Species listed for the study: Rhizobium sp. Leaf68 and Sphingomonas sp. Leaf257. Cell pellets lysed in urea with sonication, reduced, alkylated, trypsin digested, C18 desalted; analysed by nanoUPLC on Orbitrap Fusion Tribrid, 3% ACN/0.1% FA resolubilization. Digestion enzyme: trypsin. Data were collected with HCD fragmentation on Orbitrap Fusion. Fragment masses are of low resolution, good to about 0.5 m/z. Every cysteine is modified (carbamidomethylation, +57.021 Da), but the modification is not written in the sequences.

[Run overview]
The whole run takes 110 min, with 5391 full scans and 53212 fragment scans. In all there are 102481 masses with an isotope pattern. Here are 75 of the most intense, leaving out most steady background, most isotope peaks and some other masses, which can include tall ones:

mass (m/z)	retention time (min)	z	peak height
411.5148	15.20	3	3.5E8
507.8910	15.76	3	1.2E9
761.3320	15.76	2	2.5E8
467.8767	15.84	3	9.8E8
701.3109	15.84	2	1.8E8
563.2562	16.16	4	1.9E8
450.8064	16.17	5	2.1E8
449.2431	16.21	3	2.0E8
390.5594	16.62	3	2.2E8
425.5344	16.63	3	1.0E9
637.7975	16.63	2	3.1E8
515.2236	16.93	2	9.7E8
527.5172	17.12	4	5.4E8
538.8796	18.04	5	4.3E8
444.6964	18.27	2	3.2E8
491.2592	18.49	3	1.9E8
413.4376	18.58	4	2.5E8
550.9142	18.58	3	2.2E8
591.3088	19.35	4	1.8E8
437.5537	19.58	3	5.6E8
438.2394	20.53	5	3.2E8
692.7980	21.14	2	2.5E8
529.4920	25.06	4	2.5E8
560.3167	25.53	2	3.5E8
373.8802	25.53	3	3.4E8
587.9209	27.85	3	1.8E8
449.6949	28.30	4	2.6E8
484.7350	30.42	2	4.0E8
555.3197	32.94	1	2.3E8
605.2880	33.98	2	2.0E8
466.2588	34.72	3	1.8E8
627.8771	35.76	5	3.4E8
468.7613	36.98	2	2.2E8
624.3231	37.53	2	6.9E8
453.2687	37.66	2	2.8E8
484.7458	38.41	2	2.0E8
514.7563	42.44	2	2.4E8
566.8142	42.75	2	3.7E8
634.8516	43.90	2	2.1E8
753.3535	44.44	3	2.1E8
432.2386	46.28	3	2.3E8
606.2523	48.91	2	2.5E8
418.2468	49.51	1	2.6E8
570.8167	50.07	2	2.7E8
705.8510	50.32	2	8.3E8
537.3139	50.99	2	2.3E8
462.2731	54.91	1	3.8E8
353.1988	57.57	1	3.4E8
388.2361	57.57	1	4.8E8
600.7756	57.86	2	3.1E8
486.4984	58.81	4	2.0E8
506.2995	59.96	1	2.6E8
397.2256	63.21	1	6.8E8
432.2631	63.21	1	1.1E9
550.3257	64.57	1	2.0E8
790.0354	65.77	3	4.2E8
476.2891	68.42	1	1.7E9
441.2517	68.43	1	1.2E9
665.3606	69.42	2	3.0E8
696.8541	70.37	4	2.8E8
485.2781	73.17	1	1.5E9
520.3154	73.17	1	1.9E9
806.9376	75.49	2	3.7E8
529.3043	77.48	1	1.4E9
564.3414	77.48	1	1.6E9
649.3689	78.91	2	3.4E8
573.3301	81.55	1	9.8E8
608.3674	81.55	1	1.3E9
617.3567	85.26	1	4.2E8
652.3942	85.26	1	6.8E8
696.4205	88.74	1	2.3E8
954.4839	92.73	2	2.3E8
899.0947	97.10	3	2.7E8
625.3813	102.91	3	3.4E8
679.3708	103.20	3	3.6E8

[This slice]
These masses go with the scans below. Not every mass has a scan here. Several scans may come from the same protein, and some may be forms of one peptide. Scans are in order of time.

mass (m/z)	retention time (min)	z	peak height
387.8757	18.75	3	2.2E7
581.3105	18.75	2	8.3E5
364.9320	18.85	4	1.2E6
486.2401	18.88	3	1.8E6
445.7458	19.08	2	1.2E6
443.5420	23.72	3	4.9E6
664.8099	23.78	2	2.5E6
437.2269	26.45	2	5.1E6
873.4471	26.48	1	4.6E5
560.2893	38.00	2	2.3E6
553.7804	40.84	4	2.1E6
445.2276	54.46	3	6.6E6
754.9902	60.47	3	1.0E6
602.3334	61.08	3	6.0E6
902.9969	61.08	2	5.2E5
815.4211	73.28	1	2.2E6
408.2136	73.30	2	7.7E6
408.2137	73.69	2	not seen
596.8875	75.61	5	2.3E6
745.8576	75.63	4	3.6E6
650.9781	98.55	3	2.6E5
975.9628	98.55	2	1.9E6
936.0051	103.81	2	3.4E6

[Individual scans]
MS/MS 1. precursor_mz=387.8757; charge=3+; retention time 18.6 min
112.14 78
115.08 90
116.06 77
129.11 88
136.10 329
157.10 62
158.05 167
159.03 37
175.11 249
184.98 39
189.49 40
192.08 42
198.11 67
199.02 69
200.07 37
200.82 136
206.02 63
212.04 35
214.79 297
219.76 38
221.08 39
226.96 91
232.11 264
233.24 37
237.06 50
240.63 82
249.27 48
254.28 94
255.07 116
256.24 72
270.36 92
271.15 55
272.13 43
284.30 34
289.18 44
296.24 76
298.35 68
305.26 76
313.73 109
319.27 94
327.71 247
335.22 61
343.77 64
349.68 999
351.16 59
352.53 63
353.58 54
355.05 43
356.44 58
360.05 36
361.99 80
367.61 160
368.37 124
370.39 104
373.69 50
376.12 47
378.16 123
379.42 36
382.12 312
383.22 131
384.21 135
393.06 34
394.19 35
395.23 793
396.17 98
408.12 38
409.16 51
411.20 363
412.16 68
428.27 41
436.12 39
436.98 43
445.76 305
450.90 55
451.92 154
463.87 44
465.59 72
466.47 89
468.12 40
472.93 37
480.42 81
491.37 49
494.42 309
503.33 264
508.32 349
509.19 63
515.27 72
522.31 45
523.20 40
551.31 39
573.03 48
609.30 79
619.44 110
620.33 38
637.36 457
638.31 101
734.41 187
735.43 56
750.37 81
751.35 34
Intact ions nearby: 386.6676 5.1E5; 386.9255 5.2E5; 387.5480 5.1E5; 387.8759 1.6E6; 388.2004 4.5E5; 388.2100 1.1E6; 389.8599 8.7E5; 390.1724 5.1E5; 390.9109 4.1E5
Peptide candidates:
1) DRRPELYGR	very strong
From: N-carbamoylputrescine amidase (aguB, A0ABU5LT35, Sphingomonas sanguinis)
Explained peaks: 349.68 y8^3, 395.23 y3, 637.36 y5, 411.20 b3-NH3, 508.32 y4, 136.10 Y immonium, 382.12 precursor-H2O^3, 494.42 b8^2, 445.76 y7^2, 214.79 b3^2, 232.11 y2, 175.11 y1, 327.71 b5^2, 734.41 y6, 367.61 y6^2, 384.21 b6^2, 378.16 y3-NH3, 638.31 y5 iso1, 396.17 y3 iso1, 412.16 b3-NH3 iso1, 509.19 y4 iso1, 735.43 y6 iso1, 428.27 b3

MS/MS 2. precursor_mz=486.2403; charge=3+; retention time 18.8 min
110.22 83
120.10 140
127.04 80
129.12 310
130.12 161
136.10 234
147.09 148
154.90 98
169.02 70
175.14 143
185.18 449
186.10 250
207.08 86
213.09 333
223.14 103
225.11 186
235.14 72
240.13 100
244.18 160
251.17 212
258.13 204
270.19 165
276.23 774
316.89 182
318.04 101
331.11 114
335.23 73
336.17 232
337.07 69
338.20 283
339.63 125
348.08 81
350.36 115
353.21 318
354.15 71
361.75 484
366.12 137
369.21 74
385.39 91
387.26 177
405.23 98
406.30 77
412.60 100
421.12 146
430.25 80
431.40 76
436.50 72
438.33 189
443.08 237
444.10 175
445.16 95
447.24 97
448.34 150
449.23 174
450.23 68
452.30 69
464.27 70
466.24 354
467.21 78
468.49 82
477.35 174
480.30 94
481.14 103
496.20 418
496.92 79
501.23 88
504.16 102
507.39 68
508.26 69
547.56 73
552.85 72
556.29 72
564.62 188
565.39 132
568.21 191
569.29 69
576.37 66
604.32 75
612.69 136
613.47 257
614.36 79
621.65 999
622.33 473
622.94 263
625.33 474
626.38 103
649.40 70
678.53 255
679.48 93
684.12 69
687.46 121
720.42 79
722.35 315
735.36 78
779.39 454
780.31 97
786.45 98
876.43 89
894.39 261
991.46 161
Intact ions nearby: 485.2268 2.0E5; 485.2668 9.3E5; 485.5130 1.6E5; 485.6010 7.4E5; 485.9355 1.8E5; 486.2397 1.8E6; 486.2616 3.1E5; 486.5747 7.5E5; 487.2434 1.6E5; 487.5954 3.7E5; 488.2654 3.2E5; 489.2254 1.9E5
Peptide candidates:
1) KSHIPDGPGYEEK	very strong
From: N-carbamoylputrescine amidase (aguB, A0ABU5LT35, Sphingomonas sanguinis)
Explained peaks: 621.65 y11^2, 276.23 y2, 361.75 y6^2, 625.33 y5, 779.39 y7, 496.20 y9^2, 466.24 b4, 353.21 b3, 722.35 y6, 129.12 y1-H2O, 894.39 y8, 136.10 Y immonium, 336.17 b3-NH3, 258.13 y2-H2O, 568.21 y4, 449.23 b4-NH3, 991.46 y9, 147.09 y1, 339.63 b6^2, 626.38 y5 iso1, 405.23 y3, 780.31 y7 iso1, 480.30 precursor-H2O^3, 110.22 H immonium, 467.21 b4 iso1, 735.36 b7, 335.23 b3-H2O, 552.85 y10^2, 354.15 b3 iso1, 569.29 y4 iso1, 450.23 b4-NH3 iso1

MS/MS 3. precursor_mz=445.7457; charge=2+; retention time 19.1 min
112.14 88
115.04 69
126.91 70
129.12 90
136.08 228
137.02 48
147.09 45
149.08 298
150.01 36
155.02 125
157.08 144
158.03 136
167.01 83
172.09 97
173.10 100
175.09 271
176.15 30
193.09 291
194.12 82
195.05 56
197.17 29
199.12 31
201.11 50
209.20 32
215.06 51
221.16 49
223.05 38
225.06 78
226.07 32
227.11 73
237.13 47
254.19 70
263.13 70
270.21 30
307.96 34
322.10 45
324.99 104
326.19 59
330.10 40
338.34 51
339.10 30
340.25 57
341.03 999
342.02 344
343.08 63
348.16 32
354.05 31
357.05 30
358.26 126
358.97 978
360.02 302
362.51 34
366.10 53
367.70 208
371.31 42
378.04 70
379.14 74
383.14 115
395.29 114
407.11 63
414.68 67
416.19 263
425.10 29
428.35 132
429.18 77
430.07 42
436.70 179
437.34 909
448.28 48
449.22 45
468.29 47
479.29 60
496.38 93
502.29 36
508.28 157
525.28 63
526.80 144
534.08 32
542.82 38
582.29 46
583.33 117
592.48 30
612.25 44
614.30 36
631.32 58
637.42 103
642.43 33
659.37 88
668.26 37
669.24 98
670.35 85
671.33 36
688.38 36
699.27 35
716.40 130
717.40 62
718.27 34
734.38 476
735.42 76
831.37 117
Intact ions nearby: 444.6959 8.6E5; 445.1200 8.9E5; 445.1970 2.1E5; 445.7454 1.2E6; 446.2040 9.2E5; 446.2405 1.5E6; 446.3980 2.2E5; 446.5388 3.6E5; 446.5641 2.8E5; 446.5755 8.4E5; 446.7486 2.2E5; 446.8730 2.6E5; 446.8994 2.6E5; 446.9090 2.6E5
Relative to scan 1, this peptide measures about 271.13 Da lighter. Recurring here: scan 1's y1, y3, y4, y5, y6 and y6^2.
Peptide candidates:
1) RPELYGR	very strong
From: N-carbamoylputrescine amidase (aguB, A0ABU5LT35, Sphingomonas sanguinis)
Explained peaks: 358.97 b6^2 or y6-H2O^2, 734.38 y6, 175.09 y1, 136.08 Y immonium, 367.70 y6^2, 436.70 precursor-H2O^2, 508.28 y4, 157.08 y1-H2O, 716.40 b6, 383.14 b3, 395.29 y3, 637.42 y5, 496.38 b4, 129.12 a1, 659.37 b5, 735.42 y6 iso1, 254.19 b2, 479.29 b4-NH3, 366.10 b3-NH3, 237.13 b2-NH3

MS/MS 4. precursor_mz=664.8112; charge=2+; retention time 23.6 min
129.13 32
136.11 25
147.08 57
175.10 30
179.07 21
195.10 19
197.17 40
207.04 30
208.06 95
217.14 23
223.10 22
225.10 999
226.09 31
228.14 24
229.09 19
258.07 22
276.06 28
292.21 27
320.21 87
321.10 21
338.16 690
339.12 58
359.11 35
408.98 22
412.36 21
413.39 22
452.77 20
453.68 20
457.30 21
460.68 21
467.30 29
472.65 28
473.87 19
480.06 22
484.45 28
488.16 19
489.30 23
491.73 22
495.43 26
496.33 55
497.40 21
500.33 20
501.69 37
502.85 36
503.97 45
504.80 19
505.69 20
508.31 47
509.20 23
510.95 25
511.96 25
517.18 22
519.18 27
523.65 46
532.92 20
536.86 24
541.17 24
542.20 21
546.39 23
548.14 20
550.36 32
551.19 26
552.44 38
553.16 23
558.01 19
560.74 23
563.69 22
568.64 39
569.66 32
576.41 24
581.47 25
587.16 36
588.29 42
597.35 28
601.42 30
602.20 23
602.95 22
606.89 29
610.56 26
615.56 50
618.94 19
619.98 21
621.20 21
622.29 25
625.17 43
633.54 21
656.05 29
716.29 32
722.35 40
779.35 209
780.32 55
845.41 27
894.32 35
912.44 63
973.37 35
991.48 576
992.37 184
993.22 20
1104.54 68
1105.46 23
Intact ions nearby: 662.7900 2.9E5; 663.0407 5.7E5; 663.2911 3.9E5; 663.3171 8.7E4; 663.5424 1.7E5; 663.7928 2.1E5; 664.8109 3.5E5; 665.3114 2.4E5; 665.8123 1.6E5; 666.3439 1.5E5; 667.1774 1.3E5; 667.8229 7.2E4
Against scan 2, this peptide measures about 128.09 Da lighter. Shared peaks include that scan's y1, y2, y6, y7, y8 and y9. Shifted by that mass: that scan's b3 to 225.10 (b2 here), b4 to 338.16 (b3 here).
Peptide candidates:
1) SHIPDGPGYEEK	very strong
From: N-carbamoylputrescine amidase (aguB, A0ABU5LT35, Sphingomonas sanguinis)
Explained peaks: 225.10 b2, 338.16 b3, 991.48 y9, 779.35 y7, 992.37 y9 iso1, 208.06 b2-NH3, 320.21 b3-H2O, 1104.54 y10, 147.08 y1, 780.32 y7 iso1, 197.17 a2, 722.35 y6, 894.32 y8, 129.13 y1-H2O, 207.04 b2-H2O, 276.06 y2, 136.11 Y immonium, 1105.46 y10 iso1

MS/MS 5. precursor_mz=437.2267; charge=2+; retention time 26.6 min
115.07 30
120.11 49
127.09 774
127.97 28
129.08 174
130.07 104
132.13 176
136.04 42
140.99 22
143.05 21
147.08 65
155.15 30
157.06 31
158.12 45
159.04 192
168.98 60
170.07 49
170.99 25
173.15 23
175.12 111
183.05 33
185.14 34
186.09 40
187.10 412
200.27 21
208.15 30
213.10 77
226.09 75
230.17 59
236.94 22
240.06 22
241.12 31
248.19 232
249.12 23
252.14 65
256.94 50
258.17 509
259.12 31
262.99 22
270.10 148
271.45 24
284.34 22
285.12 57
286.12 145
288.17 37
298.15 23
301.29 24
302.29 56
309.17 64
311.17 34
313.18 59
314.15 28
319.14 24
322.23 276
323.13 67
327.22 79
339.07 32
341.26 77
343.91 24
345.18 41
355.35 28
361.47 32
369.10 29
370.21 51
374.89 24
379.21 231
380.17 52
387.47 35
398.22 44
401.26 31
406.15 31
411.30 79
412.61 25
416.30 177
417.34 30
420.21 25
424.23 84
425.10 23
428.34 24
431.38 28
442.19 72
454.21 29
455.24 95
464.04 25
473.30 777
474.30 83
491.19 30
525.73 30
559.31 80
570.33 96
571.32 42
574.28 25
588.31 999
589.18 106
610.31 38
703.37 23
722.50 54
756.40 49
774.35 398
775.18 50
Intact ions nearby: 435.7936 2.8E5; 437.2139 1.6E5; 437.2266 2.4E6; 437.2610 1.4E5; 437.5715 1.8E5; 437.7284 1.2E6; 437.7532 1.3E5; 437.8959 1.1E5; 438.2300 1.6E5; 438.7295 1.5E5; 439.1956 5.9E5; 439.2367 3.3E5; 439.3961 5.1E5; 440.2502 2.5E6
Peptide candidates:
1) VWDGPATK	very strong
From: N-carbamoylputrescine amidase (aguB, A0ABU5LT35, Sphingomonas sanguinis)
Explained peaks: 588.31 y6, 473.30 y5, 258.17 a2, 774.35 y7, 248.19 y2, 159.04 W immonium, 416.30 y4, 129.08 y1-H2O, 286.12 b2, 589.18 y6 iso1, 570.33 y6-H2O, 455.24 y5-H2O, 474.30 y5 iso1, 147.08 y1, 230.17 y2-H2O, 775.18 y7 iso1, 756.40 y7-H2O, 398.22 y4-H2O, 401.26 b3, 417.34 y4 iso1, 319.14 y3

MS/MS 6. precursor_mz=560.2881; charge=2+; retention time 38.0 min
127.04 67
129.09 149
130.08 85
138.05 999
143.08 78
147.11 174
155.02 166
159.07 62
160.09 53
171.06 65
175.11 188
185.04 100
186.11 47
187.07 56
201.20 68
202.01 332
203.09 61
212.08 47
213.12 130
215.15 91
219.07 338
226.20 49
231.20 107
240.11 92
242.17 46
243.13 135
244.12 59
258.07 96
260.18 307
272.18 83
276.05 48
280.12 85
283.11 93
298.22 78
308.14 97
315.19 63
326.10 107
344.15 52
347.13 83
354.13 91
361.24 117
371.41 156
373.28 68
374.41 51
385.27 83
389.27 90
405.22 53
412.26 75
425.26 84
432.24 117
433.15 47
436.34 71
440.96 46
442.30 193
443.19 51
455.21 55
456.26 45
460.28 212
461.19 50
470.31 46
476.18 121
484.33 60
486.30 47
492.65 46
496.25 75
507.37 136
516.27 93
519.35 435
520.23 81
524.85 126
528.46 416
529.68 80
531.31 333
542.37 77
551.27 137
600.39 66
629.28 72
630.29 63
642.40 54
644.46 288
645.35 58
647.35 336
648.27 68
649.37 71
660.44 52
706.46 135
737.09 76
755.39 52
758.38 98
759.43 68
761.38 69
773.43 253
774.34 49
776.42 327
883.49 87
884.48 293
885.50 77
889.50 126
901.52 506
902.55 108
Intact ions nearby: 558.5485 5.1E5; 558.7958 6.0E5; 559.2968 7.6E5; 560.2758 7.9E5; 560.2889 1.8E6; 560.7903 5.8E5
Peptide candidates:
1) AM[Oxidation]QELAAELK	very strong
From: N-carbamoylputrescine amidase (aguB, A0ABU5LT35, Sphingomonas sanguinis)
Explained peaks: 901.52 y8, 219.07 b2, 531.31 y5, 260.18 y2, 884.48 y8-NH3, 644.46 y6, 773.43 y7, 460.28 y4, 442.30 y4-H2O or y8-H2O^2, 147.11 y1, 129.09 y1-H2O, 551.27 precursor-H2O^2, 243.13 y2-NH3, 524.85 y9^2, 476.18 b4, 902.55 y8 iso1, 389.27 y3, 883.49 y8-H2O, 347.13 b3, 885.50 y8-NH3 iso1, 645.35 y6 iso1, 755.39 y7-H2O, 660.44 b6, 461.19 y4 iso1, 774.34 y7 iso1, 242.17 y2-H2O

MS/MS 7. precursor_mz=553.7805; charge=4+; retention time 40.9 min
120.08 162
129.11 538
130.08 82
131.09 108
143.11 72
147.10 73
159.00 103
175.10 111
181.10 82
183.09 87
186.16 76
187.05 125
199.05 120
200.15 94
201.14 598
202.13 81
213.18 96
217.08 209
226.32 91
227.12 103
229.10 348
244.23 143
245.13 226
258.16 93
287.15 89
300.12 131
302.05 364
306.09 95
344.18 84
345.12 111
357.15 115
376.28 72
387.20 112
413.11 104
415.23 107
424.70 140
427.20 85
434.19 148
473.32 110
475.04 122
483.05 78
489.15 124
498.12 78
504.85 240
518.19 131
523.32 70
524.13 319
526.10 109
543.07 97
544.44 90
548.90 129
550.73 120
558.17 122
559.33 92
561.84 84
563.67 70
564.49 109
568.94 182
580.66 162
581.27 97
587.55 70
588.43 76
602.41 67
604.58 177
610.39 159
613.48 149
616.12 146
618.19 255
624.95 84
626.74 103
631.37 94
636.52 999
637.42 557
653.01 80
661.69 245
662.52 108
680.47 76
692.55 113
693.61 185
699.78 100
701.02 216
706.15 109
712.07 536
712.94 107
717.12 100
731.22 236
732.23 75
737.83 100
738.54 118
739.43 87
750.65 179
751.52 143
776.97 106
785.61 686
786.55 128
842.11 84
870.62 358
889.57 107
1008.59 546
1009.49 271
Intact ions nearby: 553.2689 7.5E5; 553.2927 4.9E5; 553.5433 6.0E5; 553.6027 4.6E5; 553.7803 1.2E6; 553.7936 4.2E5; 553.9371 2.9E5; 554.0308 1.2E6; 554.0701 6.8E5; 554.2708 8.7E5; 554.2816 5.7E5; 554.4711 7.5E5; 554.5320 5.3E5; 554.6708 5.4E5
Peptide candidates:
1) VEDEGLFTNAKPTAEHQAVR	very strong
From: N-carbamoylputrescine amidase (aguB, A0ABU5LT35, Sphingomonas sanguinis)
Explained peaks: 785.61 y14^2, 201.14 a2, 1008.59 y9, 712.07 y13^2, 870.62 y16^2 or b16^2, 229.10 b2, 524.13 y14^3, 1009.49 y9 iso1, 661.69 y12^2, 568.94 y10^2, 604.58 y11^2, 120.08 F immonium, 610.39 y5, 175.10 y1, 345.12 y3, 473.32 y4 or b4, 344.18 b3, 842.11 y15^2

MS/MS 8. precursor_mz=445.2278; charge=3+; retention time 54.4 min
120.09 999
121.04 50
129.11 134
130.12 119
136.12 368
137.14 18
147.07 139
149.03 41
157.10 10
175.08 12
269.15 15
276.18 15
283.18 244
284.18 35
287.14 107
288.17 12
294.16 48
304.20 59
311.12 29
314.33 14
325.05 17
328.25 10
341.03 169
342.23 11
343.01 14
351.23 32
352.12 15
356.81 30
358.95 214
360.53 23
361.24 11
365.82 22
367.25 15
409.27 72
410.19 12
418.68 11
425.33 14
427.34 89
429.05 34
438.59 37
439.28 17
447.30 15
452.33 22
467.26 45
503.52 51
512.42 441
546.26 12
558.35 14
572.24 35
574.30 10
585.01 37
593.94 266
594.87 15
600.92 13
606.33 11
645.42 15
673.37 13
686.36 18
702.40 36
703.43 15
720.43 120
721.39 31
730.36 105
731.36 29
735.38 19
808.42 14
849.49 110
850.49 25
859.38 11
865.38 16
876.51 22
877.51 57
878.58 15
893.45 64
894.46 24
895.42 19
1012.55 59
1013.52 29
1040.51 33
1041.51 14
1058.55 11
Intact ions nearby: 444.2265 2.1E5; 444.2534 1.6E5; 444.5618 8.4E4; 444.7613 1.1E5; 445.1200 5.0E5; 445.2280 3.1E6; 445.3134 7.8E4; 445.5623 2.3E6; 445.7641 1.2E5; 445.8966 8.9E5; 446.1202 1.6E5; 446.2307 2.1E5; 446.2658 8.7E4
Peptide candidates:
1) FYFRPGNTGFK	very strong
From: N-carbamoylputrescine amidase (aguB, A0ABU5LT35, Sphingomonas sanguinis)
Explained peaks: 120.09 F immonium, 512.42 y9^2, 136.12 Y immonium, 593.94 y10^2, 283.18 a2, 147.07 y1, 129.11 y1-H2O, 720.43 y7, 294.16 y2, 702.40 y7-H2O, 1040.51 b9, 351.23 y3, 721.39 y7 iso1, 311.12 b2, 360.53 y7^2, 452.33 y4, 876.51 y8, 703.43 y7-H2O iso1, 1041.51 b9 iso1

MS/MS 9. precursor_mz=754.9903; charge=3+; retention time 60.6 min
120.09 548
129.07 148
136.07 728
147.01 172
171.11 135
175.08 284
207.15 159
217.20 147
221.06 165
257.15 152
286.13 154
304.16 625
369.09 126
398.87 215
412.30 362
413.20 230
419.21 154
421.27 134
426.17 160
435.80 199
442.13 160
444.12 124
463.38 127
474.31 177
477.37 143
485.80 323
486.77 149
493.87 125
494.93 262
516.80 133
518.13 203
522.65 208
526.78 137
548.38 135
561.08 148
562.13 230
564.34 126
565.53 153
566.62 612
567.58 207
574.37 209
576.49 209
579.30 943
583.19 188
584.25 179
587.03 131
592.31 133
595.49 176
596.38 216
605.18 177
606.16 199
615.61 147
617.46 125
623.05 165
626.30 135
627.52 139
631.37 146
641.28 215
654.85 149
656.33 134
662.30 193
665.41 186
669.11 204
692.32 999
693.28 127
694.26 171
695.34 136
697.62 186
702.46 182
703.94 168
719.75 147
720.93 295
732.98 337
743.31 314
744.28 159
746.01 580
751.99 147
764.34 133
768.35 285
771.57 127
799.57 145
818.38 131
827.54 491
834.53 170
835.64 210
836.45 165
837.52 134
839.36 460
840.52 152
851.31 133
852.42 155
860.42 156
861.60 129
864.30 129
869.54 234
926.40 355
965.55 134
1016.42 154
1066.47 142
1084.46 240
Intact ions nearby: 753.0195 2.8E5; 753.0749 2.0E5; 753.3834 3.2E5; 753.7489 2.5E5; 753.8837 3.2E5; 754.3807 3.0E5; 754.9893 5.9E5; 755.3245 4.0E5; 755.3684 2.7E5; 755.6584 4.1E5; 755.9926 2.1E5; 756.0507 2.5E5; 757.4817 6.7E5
Peptide candidates:
1) VGCEHGQTFYGTSFICDER	very strong
From: N-carbamoylputrescine amidase (aguB, A0ABU5LT35, Sphingomonas sanguinis)
Explained peaks: 692.32 y5, 579.30 y4, 136.07 Y immonium, 304.16 y2, 120.09 F immonium, 839.36 y6, 926.40 y7, 768.35 b7, 175.08 y1, 1084.46 y9, 583.19 b5, 1016.42 b9, 286.13 y2-H2O, 419.21 y3, 840.52 y6 iso1, 129.07 a2, 851.31 b8-H2O, 693.28 y5 iso1

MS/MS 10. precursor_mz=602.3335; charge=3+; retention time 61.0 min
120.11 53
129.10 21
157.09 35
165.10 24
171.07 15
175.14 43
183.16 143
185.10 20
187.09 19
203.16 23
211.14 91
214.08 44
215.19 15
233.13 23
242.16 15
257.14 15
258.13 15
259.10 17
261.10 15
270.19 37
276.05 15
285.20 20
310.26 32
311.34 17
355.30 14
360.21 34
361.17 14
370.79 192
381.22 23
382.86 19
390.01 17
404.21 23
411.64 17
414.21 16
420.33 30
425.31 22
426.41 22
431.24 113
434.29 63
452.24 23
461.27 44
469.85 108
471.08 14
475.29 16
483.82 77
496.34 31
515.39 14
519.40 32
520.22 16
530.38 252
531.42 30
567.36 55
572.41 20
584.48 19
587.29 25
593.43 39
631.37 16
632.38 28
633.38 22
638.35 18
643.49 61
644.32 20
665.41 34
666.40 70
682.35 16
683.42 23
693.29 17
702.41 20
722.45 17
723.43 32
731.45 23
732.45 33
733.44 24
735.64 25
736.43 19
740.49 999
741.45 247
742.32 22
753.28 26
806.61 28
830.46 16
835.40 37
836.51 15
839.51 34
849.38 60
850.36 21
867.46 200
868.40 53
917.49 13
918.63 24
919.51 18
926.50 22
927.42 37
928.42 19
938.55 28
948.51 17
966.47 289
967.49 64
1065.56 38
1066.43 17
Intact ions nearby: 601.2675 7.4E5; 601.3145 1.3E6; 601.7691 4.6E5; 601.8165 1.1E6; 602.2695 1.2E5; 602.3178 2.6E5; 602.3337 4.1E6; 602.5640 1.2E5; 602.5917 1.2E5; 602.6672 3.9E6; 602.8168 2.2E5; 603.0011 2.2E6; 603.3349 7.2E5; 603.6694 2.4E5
Peptide candidates:
1) AMVGHAVSNVVPIVAANR	very strong
From: N-carbamoylputrescine amidase (aguB, A0ABU5LT35, Sphingomonas sanguinis)
Explained peaks: 740.49 y7, 966.47 b10, 530.38 y5, 741.45 y7 iso1, 867.46 b9, 370.79 y7^2, 431.24 y4, 469.85 y9^2, 483.82 b10^2, 666.40 b7, 967.49 b10 iso1, 434.29 b9^2, 643.49 y6, 567.36 b6, 868.40 b9 iso1, 1065.56 b11, 360.21 y3, 839.51 y8, 496.34 b5, 531.42 y5 iso1, 203.16 b2, 644.32 y6 iso1, 185.10 b2-H2O, 1066.43 b11 iso1

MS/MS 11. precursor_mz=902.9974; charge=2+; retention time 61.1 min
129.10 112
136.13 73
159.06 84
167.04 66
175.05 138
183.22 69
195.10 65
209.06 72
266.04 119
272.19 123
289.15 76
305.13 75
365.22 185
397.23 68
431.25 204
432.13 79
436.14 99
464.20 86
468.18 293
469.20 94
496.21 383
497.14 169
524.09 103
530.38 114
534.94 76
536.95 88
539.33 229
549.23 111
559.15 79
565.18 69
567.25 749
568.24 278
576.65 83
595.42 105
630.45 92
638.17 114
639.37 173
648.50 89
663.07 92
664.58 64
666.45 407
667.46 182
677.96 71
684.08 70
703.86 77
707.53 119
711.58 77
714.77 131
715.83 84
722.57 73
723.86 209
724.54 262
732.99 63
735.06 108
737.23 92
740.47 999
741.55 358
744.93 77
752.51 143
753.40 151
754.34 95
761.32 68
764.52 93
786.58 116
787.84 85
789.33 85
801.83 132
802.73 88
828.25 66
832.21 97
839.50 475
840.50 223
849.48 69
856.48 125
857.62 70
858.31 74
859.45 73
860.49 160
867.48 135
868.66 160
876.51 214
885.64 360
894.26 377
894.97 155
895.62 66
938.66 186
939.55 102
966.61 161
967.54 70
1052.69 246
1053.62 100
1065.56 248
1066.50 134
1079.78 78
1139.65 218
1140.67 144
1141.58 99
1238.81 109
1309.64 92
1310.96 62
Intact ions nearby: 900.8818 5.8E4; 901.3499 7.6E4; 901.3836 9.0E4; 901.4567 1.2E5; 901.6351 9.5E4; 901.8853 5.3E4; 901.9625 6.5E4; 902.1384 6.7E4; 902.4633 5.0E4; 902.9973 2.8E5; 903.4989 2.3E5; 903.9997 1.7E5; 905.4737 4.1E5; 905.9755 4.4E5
Same neutral mass as scan 10, in a different charge state and at about the same time. The peaks in common include scan 10's b6, b7, b10, b11, y4, y5, y7 and y8.
Peptide candidates:
1) AMVGHAVSNVVPIVAANR	very strong
From: N-carbamoylputrescine amidase (aguB, A0ABU5LT35, Sphingomonas sanguinis)
Explained peaks: 740.47 y7, 567.25 b6, 839.50 y8, 666.45 b7, 496.21 b5, 894.26 precursor-H2O^2, 741.55 y7 iso1, 468.18 a5, 568.24 b6 iso1, 1065.56 b11, 1052.69 y10, 539.33 a6, 840.50 y8 iso1, 1139.65 y11, 431.25 y4, 938.66 y9, 667.46 b7 iso1, 497.14 b5 iso1, 966.61 b10, 753.40 b8, 1140.67 y11 iso1, 752.51 y15^2, 175.05 y1 or a2, 867.48 b9 or y17^2, 1066.50 b11 iso1, 272.19 y2-NH3, 530.38 y5, 549.23 b6-H2O, 1238.81 y12, 939.55 y9 iso1, 1053.62 y10 iso1, 754.34 b8 iso1, 1309.64 y13, 432.13 y4 iso1, 289.15 y2, 722.57 y7-H2O, 967.54 b10 iso1, 849.48 b9-H2O

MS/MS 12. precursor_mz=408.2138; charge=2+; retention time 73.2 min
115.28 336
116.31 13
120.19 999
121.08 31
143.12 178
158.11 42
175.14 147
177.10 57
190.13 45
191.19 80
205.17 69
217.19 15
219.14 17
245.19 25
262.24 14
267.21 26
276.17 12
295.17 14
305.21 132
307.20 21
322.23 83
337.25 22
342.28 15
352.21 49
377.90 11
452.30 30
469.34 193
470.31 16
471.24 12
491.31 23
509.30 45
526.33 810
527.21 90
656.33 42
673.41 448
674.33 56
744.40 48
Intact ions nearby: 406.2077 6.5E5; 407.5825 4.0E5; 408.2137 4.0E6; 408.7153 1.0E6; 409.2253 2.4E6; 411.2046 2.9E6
Peptide candidates:
1) AAFGFFR	very strong
From: N-carbamoylputrescine amidase (aguB, A0ABU5LT35, Sphingomonas sanguinis)
Explained peaks: 120.19 F immonium, 526.33 y4, 673.41 y5, 115.28 a2, 469.34 y3, 143.12 b2, 175.14 y1, 305.21 y2-NH3, 527.21 y4 iso1, 322.23 y2, 674.33 y5 iso1, 744.40 y6, 509.30 y4-NH3, 158.11 y1-NH3, 656.33 y5-NH3, 452.30 y3-NH3, 337.25 y5^2, 470.31 y3 iso1, 262.24 a3

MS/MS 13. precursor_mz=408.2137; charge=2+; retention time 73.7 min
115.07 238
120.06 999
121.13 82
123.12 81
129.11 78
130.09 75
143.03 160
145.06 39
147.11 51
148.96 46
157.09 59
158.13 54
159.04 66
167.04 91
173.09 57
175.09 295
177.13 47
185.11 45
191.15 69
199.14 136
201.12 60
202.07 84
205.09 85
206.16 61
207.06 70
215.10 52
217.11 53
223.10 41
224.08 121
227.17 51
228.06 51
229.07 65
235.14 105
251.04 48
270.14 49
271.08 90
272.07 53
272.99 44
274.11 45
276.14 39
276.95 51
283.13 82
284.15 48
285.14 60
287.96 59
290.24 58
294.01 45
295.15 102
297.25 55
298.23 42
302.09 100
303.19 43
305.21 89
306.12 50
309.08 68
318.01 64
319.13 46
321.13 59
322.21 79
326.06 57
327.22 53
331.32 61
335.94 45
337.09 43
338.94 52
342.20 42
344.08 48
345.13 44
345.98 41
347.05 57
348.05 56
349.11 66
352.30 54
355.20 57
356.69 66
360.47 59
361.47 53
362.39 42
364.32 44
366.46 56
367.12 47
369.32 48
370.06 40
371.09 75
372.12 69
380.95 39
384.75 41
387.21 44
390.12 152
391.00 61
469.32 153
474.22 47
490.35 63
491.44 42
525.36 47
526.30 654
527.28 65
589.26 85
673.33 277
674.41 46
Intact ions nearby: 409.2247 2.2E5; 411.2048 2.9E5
Same precursor as scan 12 and at about the same time. The peaks in common include scan 12's b2, y1, y2, y3, y4 and y5.
Peptide candidates:
1) AAFGFFR	strong
From: N-carbamoylputrescine amidase (aguB, A0ABU5LT35, Sphingomonas sanguinis)
Explained peaks: 120.06 F immonium, 526.30 y4, 175.09 y1, 673.33 y5, 115.07 a2, 143.03 b2, 469.32 y3, 305.21 y2-NH3, 322.21 y2, 527.28 y4 iso1, 290.24 b3, 674.41 y5 iso1

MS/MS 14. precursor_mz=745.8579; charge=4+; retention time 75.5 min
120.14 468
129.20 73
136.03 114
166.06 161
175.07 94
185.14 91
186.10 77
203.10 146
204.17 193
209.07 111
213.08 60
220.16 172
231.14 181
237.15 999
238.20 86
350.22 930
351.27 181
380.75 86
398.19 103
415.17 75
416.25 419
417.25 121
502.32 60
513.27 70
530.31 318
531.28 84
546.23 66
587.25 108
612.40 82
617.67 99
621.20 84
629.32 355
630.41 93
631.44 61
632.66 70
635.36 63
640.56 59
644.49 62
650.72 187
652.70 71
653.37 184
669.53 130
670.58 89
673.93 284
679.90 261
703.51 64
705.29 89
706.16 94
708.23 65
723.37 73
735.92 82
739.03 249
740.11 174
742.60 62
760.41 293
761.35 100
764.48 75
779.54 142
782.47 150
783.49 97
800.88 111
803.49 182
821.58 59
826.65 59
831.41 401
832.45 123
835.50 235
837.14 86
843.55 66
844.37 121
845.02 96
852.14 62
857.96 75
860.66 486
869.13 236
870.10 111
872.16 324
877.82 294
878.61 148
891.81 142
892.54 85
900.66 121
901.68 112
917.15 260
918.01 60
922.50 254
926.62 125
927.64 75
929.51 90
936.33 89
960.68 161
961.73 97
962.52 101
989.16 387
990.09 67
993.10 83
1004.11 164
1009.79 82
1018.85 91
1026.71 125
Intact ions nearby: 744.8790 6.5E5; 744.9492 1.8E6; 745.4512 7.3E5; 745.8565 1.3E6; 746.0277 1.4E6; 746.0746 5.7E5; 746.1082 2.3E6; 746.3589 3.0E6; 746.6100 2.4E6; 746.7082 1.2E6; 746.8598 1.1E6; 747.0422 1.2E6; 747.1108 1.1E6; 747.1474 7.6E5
Peptide candidates:
1) VHIPTSFFEADGPHHYNSLAMVNPDGK	very strong
From: N-carbamoylputrescine amidase (aguB, A0ABU5LT35, Sphingomonas sanguinis)
Explained peaks: 237.15 b2, 350.22 b3, 120.14 F immonium, 416.25 y4, 831.41 y8, 629.32 y6, 530.31 y5, 760.41 y7, 869.13 y16^2, 204.17 y2, 351.27 b3 iso1, 782.47 b7, 1026.71 y19^2, 832.45 y8 iso1, 417.25 y4 iso1, 136.03 Y immonium, 398.19 y4-H2O, 761.35 y7 iso1, 783.49 b7 iso1, 630.41 y6 iso1, 929.51 b8, 380.75 y7^2, 837.14 b15^2, 531.28 y5 iso1, 764.48 b7-H2O, 723.37 y13^2, 129.20 y1-H2O, 513.27 y5-NH3, 635.36 b6

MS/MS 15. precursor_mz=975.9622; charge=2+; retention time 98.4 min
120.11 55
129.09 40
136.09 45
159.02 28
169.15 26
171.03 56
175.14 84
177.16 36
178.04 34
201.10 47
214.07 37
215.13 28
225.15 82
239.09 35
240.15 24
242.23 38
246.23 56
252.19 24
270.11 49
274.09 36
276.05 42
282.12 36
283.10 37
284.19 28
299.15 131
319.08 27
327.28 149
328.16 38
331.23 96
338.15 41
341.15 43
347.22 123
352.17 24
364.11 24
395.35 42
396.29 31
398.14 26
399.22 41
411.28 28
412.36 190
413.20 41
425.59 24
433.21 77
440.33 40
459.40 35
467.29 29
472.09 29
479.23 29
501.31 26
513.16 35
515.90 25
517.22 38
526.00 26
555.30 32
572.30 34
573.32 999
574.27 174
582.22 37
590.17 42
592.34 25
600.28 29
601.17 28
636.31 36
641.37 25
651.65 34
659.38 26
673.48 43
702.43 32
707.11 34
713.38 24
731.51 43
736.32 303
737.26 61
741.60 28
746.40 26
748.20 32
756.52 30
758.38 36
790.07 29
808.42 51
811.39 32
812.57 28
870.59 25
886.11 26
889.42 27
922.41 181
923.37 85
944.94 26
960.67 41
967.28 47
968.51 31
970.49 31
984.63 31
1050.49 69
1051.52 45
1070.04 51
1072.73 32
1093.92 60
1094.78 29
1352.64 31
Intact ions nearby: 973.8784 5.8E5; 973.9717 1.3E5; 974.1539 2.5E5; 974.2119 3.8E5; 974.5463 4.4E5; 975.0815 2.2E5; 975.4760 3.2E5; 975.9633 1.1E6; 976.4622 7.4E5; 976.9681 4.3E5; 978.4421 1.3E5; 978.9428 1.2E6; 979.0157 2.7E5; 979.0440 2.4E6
Peptide candidates:
1) LGVGICWDQWYPETAR	very strong
From: N-carbamoylputrescine amidase (aguB, A0ABU5LT35, Sphingomonas sanguinis)
Explained peaks: 573.32 y5, 736.32 y6, 412.36 a5, 922.41 y7, 574.27 y5 iso1, 327.28 b4, 299.15 a4, 347.22 y3, 923.37 y7 iso1, 175.14 y1, 1050.49 y8, 737.26 y6 iso1, 171.03 b2, 246.23 y2, 270.11 b3, 1051.52 y8 iso1, 136.09 Y immonium, 440.33 b5, 242.23 a3, 582.22 b6-H2O, 758.38 a7, 572.30 a6, 555.30 y5-H2O, 600.28 b6, 159.02 W immonium, 252.19 b3-H2O

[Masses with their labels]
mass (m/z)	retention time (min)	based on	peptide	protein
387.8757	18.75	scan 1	DRRPELYGR	aguB
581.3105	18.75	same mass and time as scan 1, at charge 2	DRRPELYGR	aguB
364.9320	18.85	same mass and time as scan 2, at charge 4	KSHIPDGPGYEEK	aguB
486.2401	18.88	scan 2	KSHIPDGPGYEEK	aguB
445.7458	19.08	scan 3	RPELYGR	aguB
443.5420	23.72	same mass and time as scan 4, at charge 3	SHIPDGPGYEEK	aguB
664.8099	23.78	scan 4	SHIPDGPGYEEK	aguB
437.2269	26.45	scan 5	VWDGPATK	aguB
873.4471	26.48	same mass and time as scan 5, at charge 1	VWDGPATK	aguB
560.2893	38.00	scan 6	AM[Oxidation]QELAAELK	aguB
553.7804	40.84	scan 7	VEDEGLFTNAKPTAEHQAVR	aguB
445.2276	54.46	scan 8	FYFRPGNTGFK	aguB
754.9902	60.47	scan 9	VGCEHGQTFYGTSFICDER	aguB
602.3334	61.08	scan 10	AMVGHAVSNVVPIVAANR	aguB
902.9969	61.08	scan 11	AMVGHAVSNVVPIVAANR	aguB
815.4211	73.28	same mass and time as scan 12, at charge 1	AAFGFFR	aguB
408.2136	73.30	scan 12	AAFGFFR	aguB
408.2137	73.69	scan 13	AAFGFFR	aguB
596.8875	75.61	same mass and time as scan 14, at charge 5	VHIPTSFFEADGPHHYNSLAMVNPDGK	aguB
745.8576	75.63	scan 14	VHIPTSFFEADGPHHYNSLAMVNPDGK	aguB
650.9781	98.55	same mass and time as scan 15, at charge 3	LGVGICWDQWYPETAR	aguB
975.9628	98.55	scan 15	LGVGICWDQWYPETAR	aguB
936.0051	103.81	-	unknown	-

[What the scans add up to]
- Scans 1, 2, 3, 4, 5, 6, 7, 8, 9, 10, 11, 12, 13, 14 and 15: 13 peptides of N-carbamoylputrescine amidase (aguB, A0ABU5LT35, Sphingomonas sanguinis). These scans cover residues 53-109, 116-163, 197-233 and 262-277 of its 282 residues.